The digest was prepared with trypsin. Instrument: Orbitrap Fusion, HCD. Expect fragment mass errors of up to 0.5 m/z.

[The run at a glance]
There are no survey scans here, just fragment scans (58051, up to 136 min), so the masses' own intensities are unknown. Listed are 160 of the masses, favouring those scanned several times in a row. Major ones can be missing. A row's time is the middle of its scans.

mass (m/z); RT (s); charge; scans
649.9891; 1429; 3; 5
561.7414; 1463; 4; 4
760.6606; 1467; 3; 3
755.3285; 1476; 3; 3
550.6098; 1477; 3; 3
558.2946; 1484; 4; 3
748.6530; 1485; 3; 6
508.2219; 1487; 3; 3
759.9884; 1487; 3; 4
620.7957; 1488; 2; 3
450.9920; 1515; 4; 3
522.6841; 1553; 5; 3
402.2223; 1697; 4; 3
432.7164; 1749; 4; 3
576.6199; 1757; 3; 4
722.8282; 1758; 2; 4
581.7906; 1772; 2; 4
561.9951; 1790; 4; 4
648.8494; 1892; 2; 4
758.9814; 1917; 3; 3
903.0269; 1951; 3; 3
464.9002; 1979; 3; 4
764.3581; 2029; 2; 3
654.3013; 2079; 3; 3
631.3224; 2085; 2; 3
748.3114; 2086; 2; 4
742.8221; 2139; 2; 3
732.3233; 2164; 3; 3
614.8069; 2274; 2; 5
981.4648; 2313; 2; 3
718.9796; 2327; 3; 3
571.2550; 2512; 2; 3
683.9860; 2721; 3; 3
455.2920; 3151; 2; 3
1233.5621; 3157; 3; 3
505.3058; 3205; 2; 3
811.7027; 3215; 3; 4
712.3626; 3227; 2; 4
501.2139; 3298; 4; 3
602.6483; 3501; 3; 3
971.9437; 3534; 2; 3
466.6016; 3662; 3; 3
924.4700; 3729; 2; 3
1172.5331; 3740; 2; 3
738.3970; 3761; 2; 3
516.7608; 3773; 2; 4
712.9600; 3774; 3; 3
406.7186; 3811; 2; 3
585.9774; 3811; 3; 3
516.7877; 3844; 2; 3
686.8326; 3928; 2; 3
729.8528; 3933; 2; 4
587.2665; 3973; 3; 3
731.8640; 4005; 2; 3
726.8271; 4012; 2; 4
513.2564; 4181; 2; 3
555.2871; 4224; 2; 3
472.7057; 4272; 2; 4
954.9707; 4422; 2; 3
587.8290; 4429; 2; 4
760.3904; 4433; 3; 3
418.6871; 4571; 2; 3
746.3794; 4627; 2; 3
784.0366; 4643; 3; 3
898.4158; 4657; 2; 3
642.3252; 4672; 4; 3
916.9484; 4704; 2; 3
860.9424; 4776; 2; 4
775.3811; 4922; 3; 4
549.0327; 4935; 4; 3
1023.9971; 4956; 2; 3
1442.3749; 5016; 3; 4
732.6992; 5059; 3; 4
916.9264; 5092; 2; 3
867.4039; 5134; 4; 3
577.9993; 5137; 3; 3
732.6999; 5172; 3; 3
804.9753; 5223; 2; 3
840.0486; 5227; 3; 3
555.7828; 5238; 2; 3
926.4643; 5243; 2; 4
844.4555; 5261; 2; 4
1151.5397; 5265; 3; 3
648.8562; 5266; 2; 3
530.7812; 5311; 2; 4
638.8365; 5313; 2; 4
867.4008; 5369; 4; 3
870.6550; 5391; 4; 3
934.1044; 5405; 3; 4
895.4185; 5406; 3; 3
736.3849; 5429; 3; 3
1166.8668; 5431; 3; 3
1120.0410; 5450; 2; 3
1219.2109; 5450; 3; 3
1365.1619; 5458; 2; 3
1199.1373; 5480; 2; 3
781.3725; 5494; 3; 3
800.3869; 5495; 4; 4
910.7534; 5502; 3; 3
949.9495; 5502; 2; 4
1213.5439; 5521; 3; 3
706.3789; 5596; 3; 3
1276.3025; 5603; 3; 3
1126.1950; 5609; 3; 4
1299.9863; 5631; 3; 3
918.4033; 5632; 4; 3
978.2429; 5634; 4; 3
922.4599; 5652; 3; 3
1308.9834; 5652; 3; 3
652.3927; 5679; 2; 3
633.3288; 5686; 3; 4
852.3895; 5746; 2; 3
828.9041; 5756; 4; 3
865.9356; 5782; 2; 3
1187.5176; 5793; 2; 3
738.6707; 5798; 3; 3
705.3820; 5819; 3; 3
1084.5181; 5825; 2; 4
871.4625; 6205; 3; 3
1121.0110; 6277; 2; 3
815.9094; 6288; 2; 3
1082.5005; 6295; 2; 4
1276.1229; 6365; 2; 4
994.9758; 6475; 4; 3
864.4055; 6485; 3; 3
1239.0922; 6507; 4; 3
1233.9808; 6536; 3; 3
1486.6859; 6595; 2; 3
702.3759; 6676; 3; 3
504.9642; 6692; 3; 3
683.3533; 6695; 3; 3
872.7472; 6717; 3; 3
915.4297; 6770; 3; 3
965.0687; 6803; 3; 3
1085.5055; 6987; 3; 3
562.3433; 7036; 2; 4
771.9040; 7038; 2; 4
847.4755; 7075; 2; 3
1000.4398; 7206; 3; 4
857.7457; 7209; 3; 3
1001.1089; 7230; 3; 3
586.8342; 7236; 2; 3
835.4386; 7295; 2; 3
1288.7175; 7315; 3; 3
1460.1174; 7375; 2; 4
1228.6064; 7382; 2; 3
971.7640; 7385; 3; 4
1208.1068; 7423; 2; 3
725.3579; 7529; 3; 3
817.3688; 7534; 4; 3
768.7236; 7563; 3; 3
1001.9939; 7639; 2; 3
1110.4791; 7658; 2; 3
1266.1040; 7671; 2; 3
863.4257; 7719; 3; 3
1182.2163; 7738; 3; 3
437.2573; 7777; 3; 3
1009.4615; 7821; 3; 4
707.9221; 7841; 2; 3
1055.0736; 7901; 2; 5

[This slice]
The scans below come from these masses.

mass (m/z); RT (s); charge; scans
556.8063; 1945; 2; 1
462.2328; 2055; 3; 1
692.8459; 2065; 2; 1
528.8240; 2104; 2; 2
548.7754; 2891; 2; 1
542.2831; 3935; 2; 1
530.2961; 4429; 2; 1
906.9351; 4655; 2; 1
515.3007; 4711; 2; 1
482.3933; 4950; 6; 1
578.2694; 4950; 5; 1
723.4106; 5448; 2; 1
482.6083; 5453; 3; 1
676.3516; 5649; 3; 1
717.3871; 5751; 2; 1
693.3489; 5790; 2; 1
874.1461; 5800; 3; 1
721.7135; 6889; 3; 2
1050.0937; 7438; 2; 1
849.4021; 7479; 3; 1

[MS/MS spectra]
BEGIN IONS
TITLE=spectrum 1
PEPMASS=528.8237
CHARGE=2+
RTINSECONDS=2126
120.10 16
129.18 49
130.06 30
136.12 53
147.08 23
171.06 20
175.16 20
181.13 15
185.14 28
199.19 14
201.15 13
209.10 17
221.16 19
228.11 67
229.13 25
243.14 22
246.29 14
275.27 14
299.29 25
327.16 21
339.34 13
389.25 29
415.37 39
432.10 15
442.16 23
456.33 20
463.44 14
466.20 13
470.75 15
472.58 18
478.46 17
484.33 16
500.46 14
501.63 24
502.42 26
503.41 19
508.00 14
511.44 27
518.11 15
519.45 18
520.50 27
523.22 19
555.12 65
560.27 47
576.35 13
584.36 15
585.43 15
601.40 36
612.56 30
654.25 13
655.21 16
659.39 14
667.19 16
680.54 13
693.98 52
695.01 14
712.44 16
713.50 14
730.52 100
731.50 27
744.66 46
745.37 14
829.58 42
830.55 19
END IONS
Matched peaks:
147.08  y1
275.27  y2
389.25  y3
502.42  y4
601.40  y5
730.52  y6
829.58  y7
415.37  y7++
500.46  y9++
228.11  b3
327.16  b4
456.33  b5
129.18  y1-H2O
484.33  y4-H2O
584.36  y5-NH3
712.44  y6-H2O
299.29  a4
731.50  y6 iso1
830.55  y7 iso1
Proposed peptide: GGLVEVINKK (very high)

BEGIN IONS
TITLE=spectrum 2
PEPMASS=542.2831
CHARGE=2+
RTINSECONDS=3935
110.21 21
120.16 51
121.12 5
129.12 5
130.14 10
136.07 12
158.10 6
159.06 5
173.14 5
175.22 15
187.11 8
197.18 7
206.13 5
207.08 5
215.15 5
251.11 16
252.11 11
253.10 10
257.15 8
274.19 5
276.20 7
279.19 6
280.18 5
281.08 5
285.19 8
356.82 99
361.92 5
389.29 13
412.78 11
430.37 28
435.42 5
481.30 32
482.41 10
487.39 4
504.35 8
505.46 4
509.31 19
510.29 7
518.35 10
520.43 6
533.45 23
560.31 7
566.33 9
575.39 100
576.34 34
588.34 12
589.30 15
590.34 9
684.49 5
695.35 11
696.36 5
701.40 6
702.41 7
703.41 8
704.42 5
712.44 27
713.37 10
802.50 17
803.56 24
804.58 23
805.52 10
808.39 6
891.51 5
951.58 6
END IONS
Matched peaks:
175.22  y1
276.20  y2
389.29  y3
518.35  y4
575.39  y5
712.44  y6
356.82  y6++
430.37  y7++
509.31  b4
566.33  b5
695.35  b6
808.39  b7
158.10  y1-NH3
891.51  b8-H2O
197.18  a2
481.30  a4
533.45  prec-H2O++
110.21  immonium H
120.16  immonium F
510.29  b4 iso1
576.34  y5 iso1
696.36  b6 iso1
713.37  y6 iso1
Proposed peptide: [Gln->pyro-Glu]-QLFHGELTR (very high)

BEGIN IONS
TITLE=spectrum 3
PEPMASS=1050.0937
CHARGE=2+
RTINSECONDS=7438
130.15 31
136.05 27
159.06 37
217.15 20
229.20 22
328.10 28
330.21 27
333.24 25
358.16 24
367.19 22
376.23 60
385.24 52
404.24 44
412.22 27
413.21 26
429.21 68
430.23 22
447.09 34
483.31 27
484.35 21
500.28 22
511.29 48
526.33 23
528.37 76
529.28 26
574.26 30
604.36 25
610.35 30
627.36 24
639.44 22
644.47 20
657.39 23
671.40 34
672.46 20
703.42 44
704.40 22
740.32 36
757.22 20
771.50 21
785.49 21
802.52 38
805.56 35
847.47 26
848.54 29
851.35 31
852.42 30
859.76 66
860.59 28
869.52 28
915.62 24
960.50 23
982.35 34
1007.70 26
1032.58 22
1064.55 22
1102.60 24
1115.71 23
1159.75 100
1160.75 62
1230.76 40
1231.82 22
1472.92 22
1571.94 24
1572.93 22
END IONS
Matched peaks:
404.24  y4
703.42  y7
802.52  y8
915.62  y9
1159.75  y11
1230.76  y12
1472.92  y14
1571.94  y15
429.21  b4
528.37  b5
627.36  b6
869.52  b8
130.15  y1-NH3
330.21  y3-NH3
785.49  y8-NH3
412.22  b4-NH3
511.29  b5-NH3
610.35  b6-NH3
500.28  a5
430.23  b4 iso1
529.28  b5 iso1
704.40  y7 iso1
1160.75  y11 iso1
1231.82  y12 iso1
1572.93  y15 iso1
Proposed peptide: VTNNVVLEAPFLVGIEGSLK (very high)

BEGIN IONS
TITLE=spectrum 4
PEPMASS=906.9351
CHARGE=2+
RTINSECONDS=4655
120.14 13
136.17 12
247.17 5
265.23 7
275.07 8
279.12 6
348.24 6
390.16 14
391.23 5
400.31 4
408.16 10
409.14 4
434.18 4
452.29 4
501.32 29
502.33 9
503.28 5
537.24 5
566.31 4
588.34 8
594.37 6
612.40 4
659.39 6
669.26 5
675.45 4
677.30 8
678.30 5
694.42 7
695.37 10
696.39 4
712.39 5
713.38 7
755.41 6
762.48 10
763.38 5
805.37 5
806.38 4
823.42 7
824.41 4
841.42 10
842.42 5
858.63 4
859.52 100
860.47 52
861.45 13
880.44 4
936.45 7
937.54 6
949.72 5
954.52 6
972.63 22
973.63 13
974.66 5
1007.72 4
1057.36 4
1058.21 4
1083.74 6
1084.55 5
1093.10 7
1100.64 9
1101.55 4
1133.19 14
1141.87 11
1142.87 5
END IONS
Matched peaks:
501.32  y5
588.34  y6
675.45  y7
762.48  y8
859.52  y9
972.63  y10
1100.64  y11
408.16  b3
612.40  b5
713.38  b6
841.42  b7
954.52  b8
275.07  b2-H2O
390.16  b3-H2O
537.24  b4-H2O
594.37  b5-H2O
695.37  b6-H2O
823.42  b7-H2O
936.45  b8-H2O
265.23  a2
120.14  immonium F
136.17  immonium Y
391.23  b3-H2O iso1
502.33  y5 iso1
696.39  b6-H2O iso1
763.38  y8 iso1
842.42  b7 iso1
860.47  y9 iso1
973.63  y10 iso1
1101.55  y11 iso1
Proposed peptide: EYDFGTQLPSSSPGSLK (very high)

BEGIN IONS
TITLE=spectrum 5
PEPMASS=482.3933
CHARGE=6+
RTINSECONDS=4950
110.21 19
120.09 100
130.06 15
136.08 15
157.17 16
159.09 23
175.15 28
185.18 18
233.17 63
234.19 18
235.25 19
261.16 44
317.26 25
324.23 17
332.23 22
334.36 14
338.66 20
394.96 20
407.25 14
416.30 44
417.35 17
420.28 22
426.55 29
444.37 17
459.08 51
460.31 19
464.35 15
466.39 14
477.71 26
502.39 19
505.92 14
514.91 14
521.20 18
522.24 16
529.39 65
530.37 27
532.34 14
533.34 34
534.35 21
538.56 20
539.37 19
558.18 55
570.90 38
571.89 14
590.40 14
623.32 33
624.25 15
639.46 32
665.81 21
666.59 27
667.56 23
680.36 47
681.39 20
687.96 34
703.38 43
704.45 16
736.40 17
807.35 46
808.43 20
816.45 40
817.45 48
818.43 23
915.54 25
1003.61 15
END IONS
Matched peaks:
175.15  y1
420.28  y3
533.34  y4
680.36  y5
817.45  y6
1003.61  y7
502.39  y7++
570.90  y8++
639.46  y9++
687.96  y10++
521.20  y12+++
261.16  b2
332.23  b3
157.17  y1-H2O
233.17  a2
110.21  immonium H
120.09  immonium F
159.09  immonium W
681.39  y5 iso1
818.43  y6 iso1
Proposed peptide: LFAITDHGPDMEDAPHHWHFINMR selected as M+2 (very high)

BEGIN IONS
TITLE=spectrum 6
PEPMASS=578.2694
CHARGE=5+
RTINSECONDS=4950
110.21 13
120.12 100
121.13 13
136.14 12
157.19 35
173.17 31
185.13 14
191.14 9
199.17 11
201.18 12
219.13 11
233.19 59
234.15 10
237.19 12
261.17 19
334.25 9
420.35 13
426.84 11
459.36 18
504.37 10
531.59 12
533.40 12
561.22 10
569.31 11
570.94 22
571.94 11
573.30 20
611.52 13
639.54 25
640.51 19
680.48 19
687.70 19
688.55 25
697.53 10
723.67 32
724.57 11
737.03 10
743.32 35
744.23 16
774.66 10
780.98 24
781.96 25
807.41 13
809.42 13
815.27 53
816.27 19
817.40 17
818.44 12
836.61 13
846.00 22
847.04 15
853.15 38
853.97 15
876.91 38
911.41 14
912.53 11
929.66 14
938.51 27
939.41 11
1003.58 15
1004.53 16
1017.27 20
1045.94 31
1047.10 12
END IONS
Matched peaks:
420.35  y3
533.40  y4
680.48  y5
1003.58  y7
570.94  y8++
639.54  y9++
723.67  y11++
780.98  y12++
1017.27  y16++
1045.94  y17++
697.53  y17+++
743.32  y18+++
815.27  y20+++
853.15  y21+++
261.17  b2
157.19  y1-H2O
233.19  a2
110.21  immonium H
120.12  immonium F
Proposed peptide: LFAITDHGPDMEDAPHHWHFINMR (very high)

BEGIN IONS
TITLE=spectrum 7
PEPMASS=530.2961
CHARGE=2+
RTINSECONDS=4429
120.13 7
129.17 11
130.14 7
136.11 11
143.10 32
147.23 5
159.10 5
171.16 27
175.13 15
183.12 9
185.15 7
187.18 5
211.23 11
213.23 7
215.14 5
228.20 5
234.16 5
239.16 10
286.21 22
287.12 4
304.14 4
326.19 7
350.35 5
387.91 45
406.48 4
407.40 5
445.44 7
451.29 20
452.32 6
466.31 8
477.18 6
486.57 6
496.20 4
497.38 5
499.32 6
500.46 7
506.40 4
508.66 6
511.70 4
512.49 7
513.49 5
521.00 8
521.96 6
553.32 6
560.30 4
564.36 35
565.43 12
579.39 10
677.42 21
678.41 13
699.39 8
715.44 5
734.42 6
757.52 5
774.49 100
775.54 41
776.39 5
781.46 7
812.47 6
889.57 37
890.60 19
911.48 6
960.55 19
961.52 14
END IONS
Matched peaks:
175.13  y1
304.14  y2
451.29  y3
564.36  y4
677.42  y5
774.49  y6
387.91  y6++
889.57  y7
960.55  y8
171.16  b2
286.21  b3
757.52  y6-NH3
143.10  a2
120.13  immonium F
452.32  y3 iso1
565.43  y4 iso1
775.54  y6 iso1
890.60  y7 iso1
961.52  y8 iso1
Proposed peptide: VADPLLFER (very high)

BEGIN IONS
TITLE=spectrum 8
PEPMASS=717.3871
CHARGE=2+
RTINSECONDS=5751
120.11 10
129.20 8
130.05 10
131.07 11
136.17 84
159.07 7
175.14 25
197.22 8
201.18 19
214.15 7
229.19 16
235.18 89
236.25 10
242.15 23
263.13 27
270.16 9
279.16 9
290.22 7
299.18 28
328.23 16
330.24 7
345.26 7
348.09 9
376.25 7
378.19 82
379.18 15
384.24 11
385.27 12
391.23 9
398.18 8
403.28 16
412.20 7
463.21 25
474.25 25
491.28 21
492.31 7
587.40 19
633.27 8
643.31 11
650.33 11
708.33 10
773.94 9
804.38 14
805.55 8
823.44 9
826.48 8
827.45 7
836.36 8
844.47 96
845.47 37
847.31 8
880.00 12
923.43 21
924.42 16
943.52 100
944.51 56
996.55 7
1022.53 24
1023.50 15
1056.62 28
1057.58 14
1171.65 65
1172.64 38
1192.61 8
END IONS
Matched peaks:
175.14  y1
290.22  y2
403.28  y3
474.25  y4
587.40  y5
844.47  y7
943.52  y8
1056.62  y9
1171.65  y10
263.13  b2
378.19  b3
491.28  b4
847.31  b7
385.27  y3-H2O
826.48  y7-H2O
235.18  a2
463.21  a4 or y8-H2O++
708.33  prec-H2O++
379.18  b3 iso1
492.31  b4 iso1
845.47  y7 iso1
944.51  y8 iso1
1057.58  y9 iso1
1172.64  y10 iso1
Proposed peptide: YVDIVEQLAIDR (very high)

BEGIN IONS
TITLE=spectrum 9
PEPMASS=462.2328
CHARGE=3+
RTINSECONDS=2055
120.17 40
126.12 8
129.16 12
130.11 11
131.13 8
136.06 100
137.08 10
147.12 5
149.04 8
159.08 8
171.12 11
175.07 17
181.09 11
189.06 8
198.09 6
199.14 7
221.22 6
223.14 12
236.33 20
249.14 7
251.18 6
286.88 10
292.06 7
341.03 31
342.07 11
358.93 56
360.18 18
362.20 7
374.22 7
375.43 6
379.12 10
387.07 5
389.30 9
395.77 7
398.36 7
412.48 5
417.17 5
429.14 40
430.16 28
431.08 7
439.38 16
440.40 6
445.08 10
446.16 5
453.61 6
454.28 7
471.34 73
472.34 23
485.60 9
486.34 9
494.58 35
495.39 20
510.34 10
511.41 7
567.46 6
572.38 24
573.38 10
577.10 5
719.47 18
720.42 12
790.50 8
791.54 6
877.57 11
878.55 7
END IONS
Matched peaks:
175.07  y1
374.22  y3
471.34  y4
236.33  y4++
572.38  y5
286.88  y5++
719.47  y6
360.18  y6++
790.50  y7
395.77  y7++
877.57  y8
439.38  y8++
454.28  y4-NH3
199.14  b2-H2O
362.20  b3-H2O
398.36  b7-H2O++
189.06  a2
120.17  immonium F
136.06  immonium Y
472.34  y4 iso1
573.38  y5 iso1
878.55  y8 iso1
Proposed peptide: ESYQSAFTPAKR (very high)

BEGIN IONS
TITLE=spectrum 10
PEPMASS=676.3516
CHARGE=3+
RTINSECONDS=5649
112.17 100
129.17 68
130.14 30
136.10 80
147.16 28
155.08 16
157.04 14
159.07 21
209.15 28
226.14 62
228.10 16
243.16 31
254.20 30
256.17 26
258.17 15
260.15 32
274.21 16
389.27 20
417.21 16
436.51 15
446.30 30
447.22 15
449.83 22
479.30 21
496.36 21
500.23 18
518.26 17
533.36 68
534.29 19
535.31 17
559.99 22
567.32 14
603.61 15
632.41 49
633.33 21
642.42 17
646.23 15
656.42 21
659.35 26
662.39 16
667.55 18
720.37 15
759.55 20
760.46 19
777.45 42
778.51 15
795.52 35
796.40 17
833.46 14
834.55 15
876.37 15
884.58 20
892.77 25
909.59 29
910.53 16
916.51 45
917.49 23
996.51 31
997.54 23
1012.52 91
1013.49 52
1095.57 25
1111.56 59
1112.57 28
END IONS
Matched peaks:
147.16  y1
260.15  y2
446.30  y3
533.36  y4
632.41  y5
795.52  y6
909.59  y7
1012.52  y8
1111.56  y9
243.16  b2
496.36  b5
659.35  b6
916.51  b8
559.99  b10++
884.58  b15++
129.17  y1-H2O
777.45  y6-H2O
226.14  b2-NH3
479.30  b5-NH3
449.83  b8-H2O++
136.10  immonium Y
159.07  immonium W
534.29  y4 iso1
633.33  y5 iso1
778.51  y6-H2O iso1
796.40  y6 iso1
910.53  y7 iso1
917.49  b8 iso1
1013.49  y8 iso1
1112.57  y9 iso1
Proposed peptide: NKPGVYTK[+27.9949]VCNYVSWIK (very low); alternatively NKPGVYT[+27.9949]KVCNYVSWIK (very low)

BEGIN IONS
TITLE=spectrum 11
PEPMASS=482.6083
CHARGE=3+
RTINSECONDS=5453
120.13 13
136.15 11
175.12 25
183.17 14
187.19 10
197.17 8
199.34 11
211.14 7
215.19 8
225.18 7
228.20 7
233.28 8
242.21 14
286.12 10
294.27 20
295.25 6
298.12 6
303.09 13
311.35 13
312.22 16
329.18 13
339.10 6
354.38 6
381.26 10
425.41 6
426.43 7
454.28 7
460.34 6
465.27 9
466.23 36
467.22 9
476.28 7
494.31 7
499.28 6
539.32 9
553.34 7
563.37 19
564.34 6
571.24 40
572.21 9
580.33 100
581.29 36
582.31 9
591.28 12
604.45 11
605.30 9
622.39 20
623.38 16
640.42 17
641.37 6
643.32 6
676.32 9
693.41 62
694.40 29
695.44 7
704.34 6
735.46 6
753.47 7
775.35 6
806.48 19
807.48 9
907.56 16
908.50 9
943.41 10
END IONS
Matched peaks:
175.12  y1
303.09  y2
466.23  y3
580.33  y4
693.41  y5
806.48  y6
907.56  y7
454.28  y7++
242.21  b2
329.18  b3
539.32  b5
640.42  b6
753.47  b7
225.18  b2-NH3
622.39  b6-H2O
735.46  b7-H2O
563.37  b10-H2O++ or y4-NH3
136.15  immonium Y
467.22  y3 iso1
581.29  y4 iso1
641.37  b6 iso1
694.40  y5 iso1
807.48  y6 iso1
908.50  y7 iso1
Proposed peptide: QLSPITLLNYQR (very high)

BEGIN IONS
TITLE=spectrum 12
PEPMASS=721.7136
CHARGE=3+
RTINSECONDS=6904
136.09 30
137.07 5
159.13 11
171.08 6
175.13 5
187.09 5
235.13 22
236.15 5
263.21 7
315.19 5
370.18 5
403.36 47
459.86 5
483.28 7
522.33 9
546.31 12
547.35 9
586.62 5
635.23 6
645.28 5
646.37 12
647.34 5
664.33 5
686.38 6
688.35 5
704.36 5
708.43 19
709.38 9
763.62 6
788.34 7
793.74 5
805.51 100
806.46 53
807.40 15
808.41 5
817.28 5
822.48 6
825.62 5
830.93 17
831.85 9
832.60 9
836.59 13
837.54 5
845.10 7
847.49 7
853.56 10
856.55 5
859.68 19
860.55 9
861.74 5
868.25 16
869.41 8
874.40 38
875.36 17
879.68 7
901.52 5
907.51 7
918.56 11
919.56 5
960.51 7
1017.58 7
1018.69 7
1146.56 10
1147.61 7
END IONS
Matched peaks:
175.13  y1
522.33  y4
708.43  y6
805.51  y7
403.36  y7++
918.56  y8
459.86  y8++
171.08  b2
370.18  b4
483.28  b5
646.37  b6
960.51  b8
901.52  y8-NH3
832.60  b7 or y14-NH3++
1146.56  b10 or y10
136.09  immonium Y
159.13  immonium W
647.34  b6 iso1
709.38  y6 iso1
806.46  y7 iso1
919.56  y8 iso1
Proposed peptide: VAAQLYWQGEVIPGEISFR (very high)

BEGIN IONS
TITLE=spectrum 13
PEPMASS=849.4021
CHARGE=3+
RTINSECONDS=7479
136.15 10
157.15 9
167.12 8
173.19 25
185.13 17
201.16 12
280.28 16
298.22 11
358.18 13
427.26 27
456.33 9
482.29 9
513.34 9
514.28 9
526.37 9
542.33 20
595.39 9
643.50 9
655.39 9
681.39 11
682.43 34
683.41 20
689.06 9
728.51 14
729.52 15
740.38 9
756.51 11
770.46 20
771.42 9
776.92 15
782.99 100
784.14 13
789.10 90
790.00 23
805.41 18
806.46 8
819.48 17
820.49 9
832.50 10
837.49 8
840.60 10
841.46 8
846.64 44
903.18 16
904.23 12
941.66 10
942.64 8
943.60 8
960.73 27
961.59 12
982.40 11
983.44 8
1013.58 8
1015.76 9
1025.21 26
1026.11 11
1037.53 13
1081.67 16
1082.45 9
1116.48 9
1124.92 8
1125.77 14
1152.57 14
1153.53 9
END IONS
Matched peaks:
482.29  y4
595.39  y5
682.43  y6
819.48  y7
1037.53  y9
1152.57  y10
740.38  y13++
789.10  y14++
846.64  y15++
903.18  y16++
960.73  y17++
1025.21  y18++
1081.67  y19++
1124.92  y20++
782.99  y21+++
201.16  b2
298.22  b3
157.15  y1-H2O
280.28  b3-H2O
689.06  b13-H2O++
173.19  a2
820.49  y7 iso1
1153.53  y10 iso1
Proposed peptide: SLPSLEDIDPDVLDSMHSLGCFR (high)

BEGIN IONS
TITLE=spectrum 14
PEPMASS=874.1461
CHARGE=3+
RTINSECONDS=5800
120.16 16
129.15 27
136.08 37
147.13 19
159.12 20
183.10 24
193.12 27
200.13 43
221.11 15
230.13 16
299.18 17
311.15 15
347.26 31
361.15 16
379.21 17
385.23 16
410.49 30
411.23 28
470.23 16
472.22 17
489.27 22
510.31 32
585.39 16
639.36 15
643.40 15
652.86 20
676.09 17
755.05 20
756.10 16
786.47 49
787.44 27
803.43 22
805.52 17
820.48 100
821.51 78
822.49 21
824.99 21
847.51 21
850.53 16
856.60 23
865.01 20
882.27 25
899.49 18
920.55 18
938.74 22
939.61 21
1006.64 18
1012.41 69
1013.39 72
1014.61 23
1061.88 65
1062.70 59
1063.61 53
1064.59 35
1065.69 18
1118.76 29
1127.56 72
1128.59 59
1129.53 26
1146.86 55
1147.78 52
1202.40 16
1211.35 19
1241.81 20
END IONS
Matched peaks:
820.48  y7
1006.64  y9
652.86  y12++
882.27  y16++
938.74  y17++
1012.41  y18++
1061.88  y19++
1146.86  y21++
200.13  b2
385.23  b4
803.43  y7-NH3
183.10  b2-NH3
311.15  b3-NH3
120.16  immonium F
Proposed peptide: AQQGIVFLDEVDKIGSVPGIHQLR selected as M+1 (high)

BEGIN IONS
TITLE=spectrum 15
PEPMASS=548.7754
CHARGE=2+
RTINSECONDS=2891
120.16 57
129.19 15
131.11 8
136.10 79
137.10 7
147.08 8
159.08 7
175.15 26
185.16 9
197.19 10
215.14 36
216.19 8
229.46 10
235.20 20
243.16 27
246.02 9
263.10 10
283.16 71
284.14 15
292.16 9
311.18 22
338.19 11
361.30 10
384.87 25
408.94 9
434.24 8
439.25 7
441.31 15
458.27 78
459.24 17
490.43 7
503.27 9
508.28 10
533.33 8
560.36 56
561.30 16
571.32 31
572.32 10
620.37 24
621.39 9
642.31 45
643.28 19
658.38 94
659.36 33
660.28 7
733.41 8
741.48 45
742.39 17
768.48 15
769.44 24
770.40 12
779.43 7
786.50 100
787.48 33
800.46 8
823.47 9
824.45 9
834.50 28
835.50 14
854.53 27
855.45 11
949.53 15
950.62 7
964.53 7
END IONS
Matched peaks:
175.15  y1
361.30  y3
458.27  y4
571.32  y5
658.38  y6
786.50  y7
949.53  y8
311.18  b2
439.25  b3
769.44  y7-NH3
508.28  b4-H2O
283.16  a2
136.10  immonium Y
459.24  y4 iso1
572.32  y5 iso1
659.36  y6 iso1
770.40  y7-NH3 iso1
787.48  y7 iso1
950.62  y8 iso1
Proposed peptide: FYQSLPGER (very high)

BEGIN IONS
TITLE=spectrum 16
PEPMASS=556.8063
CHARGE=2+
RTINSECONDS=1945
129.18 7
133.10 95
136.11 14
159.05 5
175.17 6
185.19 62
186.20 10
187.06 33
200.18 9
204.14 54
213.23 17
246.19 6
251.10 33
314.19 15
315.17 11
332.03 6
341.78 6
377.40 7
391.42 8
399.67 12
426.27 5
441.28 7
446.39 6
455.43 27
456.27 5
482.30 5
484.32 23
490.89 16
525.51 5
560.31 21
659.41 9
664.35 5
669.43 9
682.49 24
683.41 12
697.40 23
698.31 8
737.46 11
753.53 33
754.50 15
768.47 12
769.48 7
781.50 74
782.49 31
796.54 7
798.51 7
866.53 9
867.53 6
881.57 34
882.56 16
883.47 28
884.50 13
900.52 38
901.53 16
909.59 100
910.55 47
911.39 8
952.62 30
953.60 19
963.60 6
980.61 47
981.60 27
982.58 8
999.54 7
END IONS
Matched peaks:
133.10  y1
204.14  y2
900.52  y8
999.54  y9
213.23  b2
484.32  b4
682.49  b6
341.78  b6++
781.50  b7
391.42  b7++
909.59  b8
455.43  b8++
980.61  b9
490.89  b9++
314.19  y3-H2O
768.47  y7-NH3
883.47  y8-NH3
664.35  b6-H2O
963.60  b9-NH3
185.19  a2
952.62  a9
683.41  b6 iso1
769.48  y7-NH3 iso1
782.49  b7 iso1
884.50  y8-NH3 iso1
901.53  y8 iso1
910.55  b8 iso1
Proposed peptide: LVDRPTVQAN (very high)

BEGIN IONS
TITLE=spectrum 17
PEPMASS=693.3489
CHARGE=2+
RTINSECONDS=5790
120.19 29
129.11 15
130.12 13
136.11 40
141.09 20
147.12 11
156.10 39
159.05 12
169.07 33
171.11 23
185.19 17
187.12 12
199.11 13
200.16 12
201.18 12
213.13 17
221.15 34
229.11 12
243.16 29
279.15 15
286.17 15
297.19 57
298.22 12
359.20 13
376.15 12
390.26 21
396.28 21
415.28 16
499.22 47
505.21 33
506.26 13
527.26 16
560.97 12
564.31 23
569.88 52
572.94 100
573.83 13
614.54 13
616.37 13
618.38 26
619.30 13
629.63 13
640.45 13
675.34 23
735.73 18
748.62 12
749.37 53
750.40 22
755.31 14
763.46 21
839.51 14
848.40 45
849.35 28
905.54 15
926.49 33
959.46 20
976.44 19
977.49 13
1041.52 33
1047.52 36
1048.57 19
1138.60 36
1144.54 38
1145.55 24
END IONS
Matched peaks:
156.10  y1
243.16  y2
390.26  y3
505.21  y4
618.38  y5
749.37  y6
848.40  y7
976.44  y8
1047.52  y9
1144.54  y10
572.94  y10++
629.63  y11++
129.11  b2
959.46  y8-NH3
120.19  immonium F
506.26  y4 iso1
619.30  y5 iso1
849.35  y7 iso1
977.49  y8 iso1
1048.57  y9 iso1
1145.55  y10 iso1
Proposed peptide: AGLPAQVMIDFSH (very high)

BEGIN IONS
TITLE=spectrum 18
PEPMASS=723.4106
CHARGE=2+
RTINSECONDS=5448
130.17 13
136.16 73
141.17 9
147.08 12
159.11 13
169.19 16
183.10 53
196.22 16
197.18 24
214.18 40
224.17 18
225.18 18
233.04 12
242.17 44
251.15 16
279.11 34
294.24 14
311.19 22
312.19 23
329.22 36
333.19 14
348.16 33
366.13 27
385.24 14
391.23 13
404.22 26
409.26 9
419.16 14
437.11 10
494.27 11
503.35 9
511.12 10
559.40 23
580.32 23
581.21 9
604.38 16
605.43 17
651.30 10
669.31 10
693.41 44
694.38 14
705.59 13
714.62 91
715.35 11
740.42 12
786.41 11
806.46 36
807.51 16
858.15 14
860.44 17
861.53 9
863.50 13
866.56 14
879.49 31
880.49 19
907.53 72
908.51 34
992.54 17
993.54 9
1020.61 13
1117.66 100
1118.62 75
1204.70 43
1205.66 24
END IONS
Same neutral mass as scan 11, in a different charge state and at about the same time. Recurring here: scan 11's b2, b3, y4, y5, y6 and y7.
Matched peaks:
580.32  y4
693.41  y5
806.46  y6
907.53  y7
1020.61  y8
511.12  y8++
1117.66  y9
559.40  y9++
1204.70  y10
242.17  b2
329.22  b3
866.56  b8
224.17  b2-H2O
225.18  b2-NH3
311.19  b3-H2O
312.19  b3-NH3
409.26  b4-NH3
214.18  a2
714.62  prec-H2O++
136.16  immonium Y
581.21  y4 iso1
694.38  y5 iso1
807.51  y6 iso1
908.51  y7 iso1
1118.62  y9 iso1
1205.66  y10 iso1
Proposed peptide: QLSPITLLNYQR (very high)

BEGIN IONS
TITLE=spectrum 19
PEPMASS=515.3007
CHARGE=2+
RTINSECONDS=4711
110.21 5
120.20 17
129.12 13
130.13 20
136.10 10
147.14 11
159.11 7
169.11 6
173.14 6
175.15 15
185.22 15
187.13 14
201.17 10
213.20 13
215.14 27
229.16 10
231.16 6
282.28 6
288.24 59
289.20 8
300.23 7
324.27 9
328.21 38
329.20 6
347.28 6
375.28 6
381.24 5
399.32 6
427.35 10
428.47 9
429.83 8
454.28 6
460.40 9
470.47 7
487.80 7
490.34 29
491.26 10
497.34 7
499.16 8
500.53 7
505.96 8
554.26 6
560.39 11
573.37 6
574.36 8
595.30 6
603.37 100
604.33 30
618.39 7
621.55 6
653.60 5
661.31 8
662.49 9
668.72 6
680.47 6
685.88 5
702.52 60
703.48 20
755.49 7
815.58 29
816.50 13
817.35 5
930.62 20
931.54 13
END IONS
Matched peaks:
175.15  y1
288.24  y2
490.34  y4
603.37  y5
702.52  y6
815.58  y7
930.62  y8
215.14  b2
328.21  b3
427.35  b4
187.13  a2
300.23  a3
491.26  y4 iso1
604.33  y5 iso1
703.48  y6 iso1
816.50  y7 iso1
931.54  y8 iso1
Proposed peptide: VDLVISDLR (very high)

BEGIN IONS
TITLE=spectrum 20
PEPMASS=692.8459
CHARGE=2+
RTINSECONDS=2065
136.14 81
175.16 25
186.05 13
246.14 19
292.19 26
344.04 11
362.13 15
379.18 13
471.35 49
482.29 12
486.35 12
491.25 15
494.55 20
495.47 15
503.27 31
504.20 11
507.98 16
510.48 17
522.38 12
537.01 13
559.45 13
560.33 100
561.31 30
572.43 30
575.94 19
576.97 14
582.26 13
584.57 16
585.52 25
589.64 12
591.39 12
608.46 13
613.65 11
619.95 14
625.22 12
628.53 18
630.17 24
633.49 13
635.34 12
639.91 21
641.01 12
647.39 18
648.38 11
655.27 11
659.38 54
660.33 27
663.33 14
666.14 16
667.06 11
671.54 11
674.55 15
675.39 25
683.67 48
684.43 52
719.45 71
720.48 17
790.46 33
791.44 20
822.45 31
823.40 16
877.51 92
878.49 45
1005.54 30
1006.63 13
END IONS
Same neutral mass as scan 9, at another charge and at about the same time. The peaks in common include scan 9's y1, y4, y5, y6, y7 and y8.
Matched peaks:
175.16  y1
471.35  y4
572.43  y5
719.45  y6
790.46  y7
877.51  y8
1005.54  y9
503.27  y9++
628.53  y11++
362.13  b3-H2O
491.25  b4-NH3
683.67  prec-H2O++
136.14  immonium Y
720.48  y6 iso1
791.44  y7 iso1
878.49  y8 iso1
1006.63  y9 iso1
Proposed peptide: ESYQSAFTPAKR (very high)

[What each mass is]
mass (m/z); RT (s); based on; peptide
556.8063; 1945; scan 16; LVDRPTVQAN
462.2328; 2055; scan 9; ESYQSAFTPAKR
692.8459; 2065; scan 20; ESYQSAFTPAKR
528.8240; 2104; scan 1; GGLVEVINKK
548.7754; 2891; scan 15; FYQSLPGER
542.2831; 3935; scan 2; [Gln->pyro-Glu]-QLFHGELTR
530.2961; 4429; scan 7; VADPLLFER
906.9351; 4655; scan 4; EYDFGTQLPSSSPGSLK
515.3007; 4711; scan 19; VDLVISDLR
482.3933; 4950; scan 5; LFAITDHGPDMEDAPHHWHFINMR selected as M+2
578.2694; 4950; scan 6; LFAITDHGPDMEDAPHHWHFINMR
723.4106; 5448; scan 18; QLSPITLLNYQR
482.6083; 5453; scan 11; QLSPITLLNYQR
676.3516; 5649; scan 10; NKPGVYTK[+27.9949]VCNYVSWIK (only a guess)
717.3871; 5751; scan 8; YVDIVEQLAIDR
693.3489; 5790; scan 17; AGLPAQVMIDFSH
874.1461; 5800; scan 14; AQQGIVFLDEVDKIGSVPGIHQLR selected as M+1
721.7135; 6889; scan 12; VAAQLYWQGEVIPGEISFR
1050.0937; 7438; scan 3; VTNNVVLEAPFLVGIEGSLK
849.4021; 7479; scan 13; SLPSLEDIDPDVLDSMHSLGCFR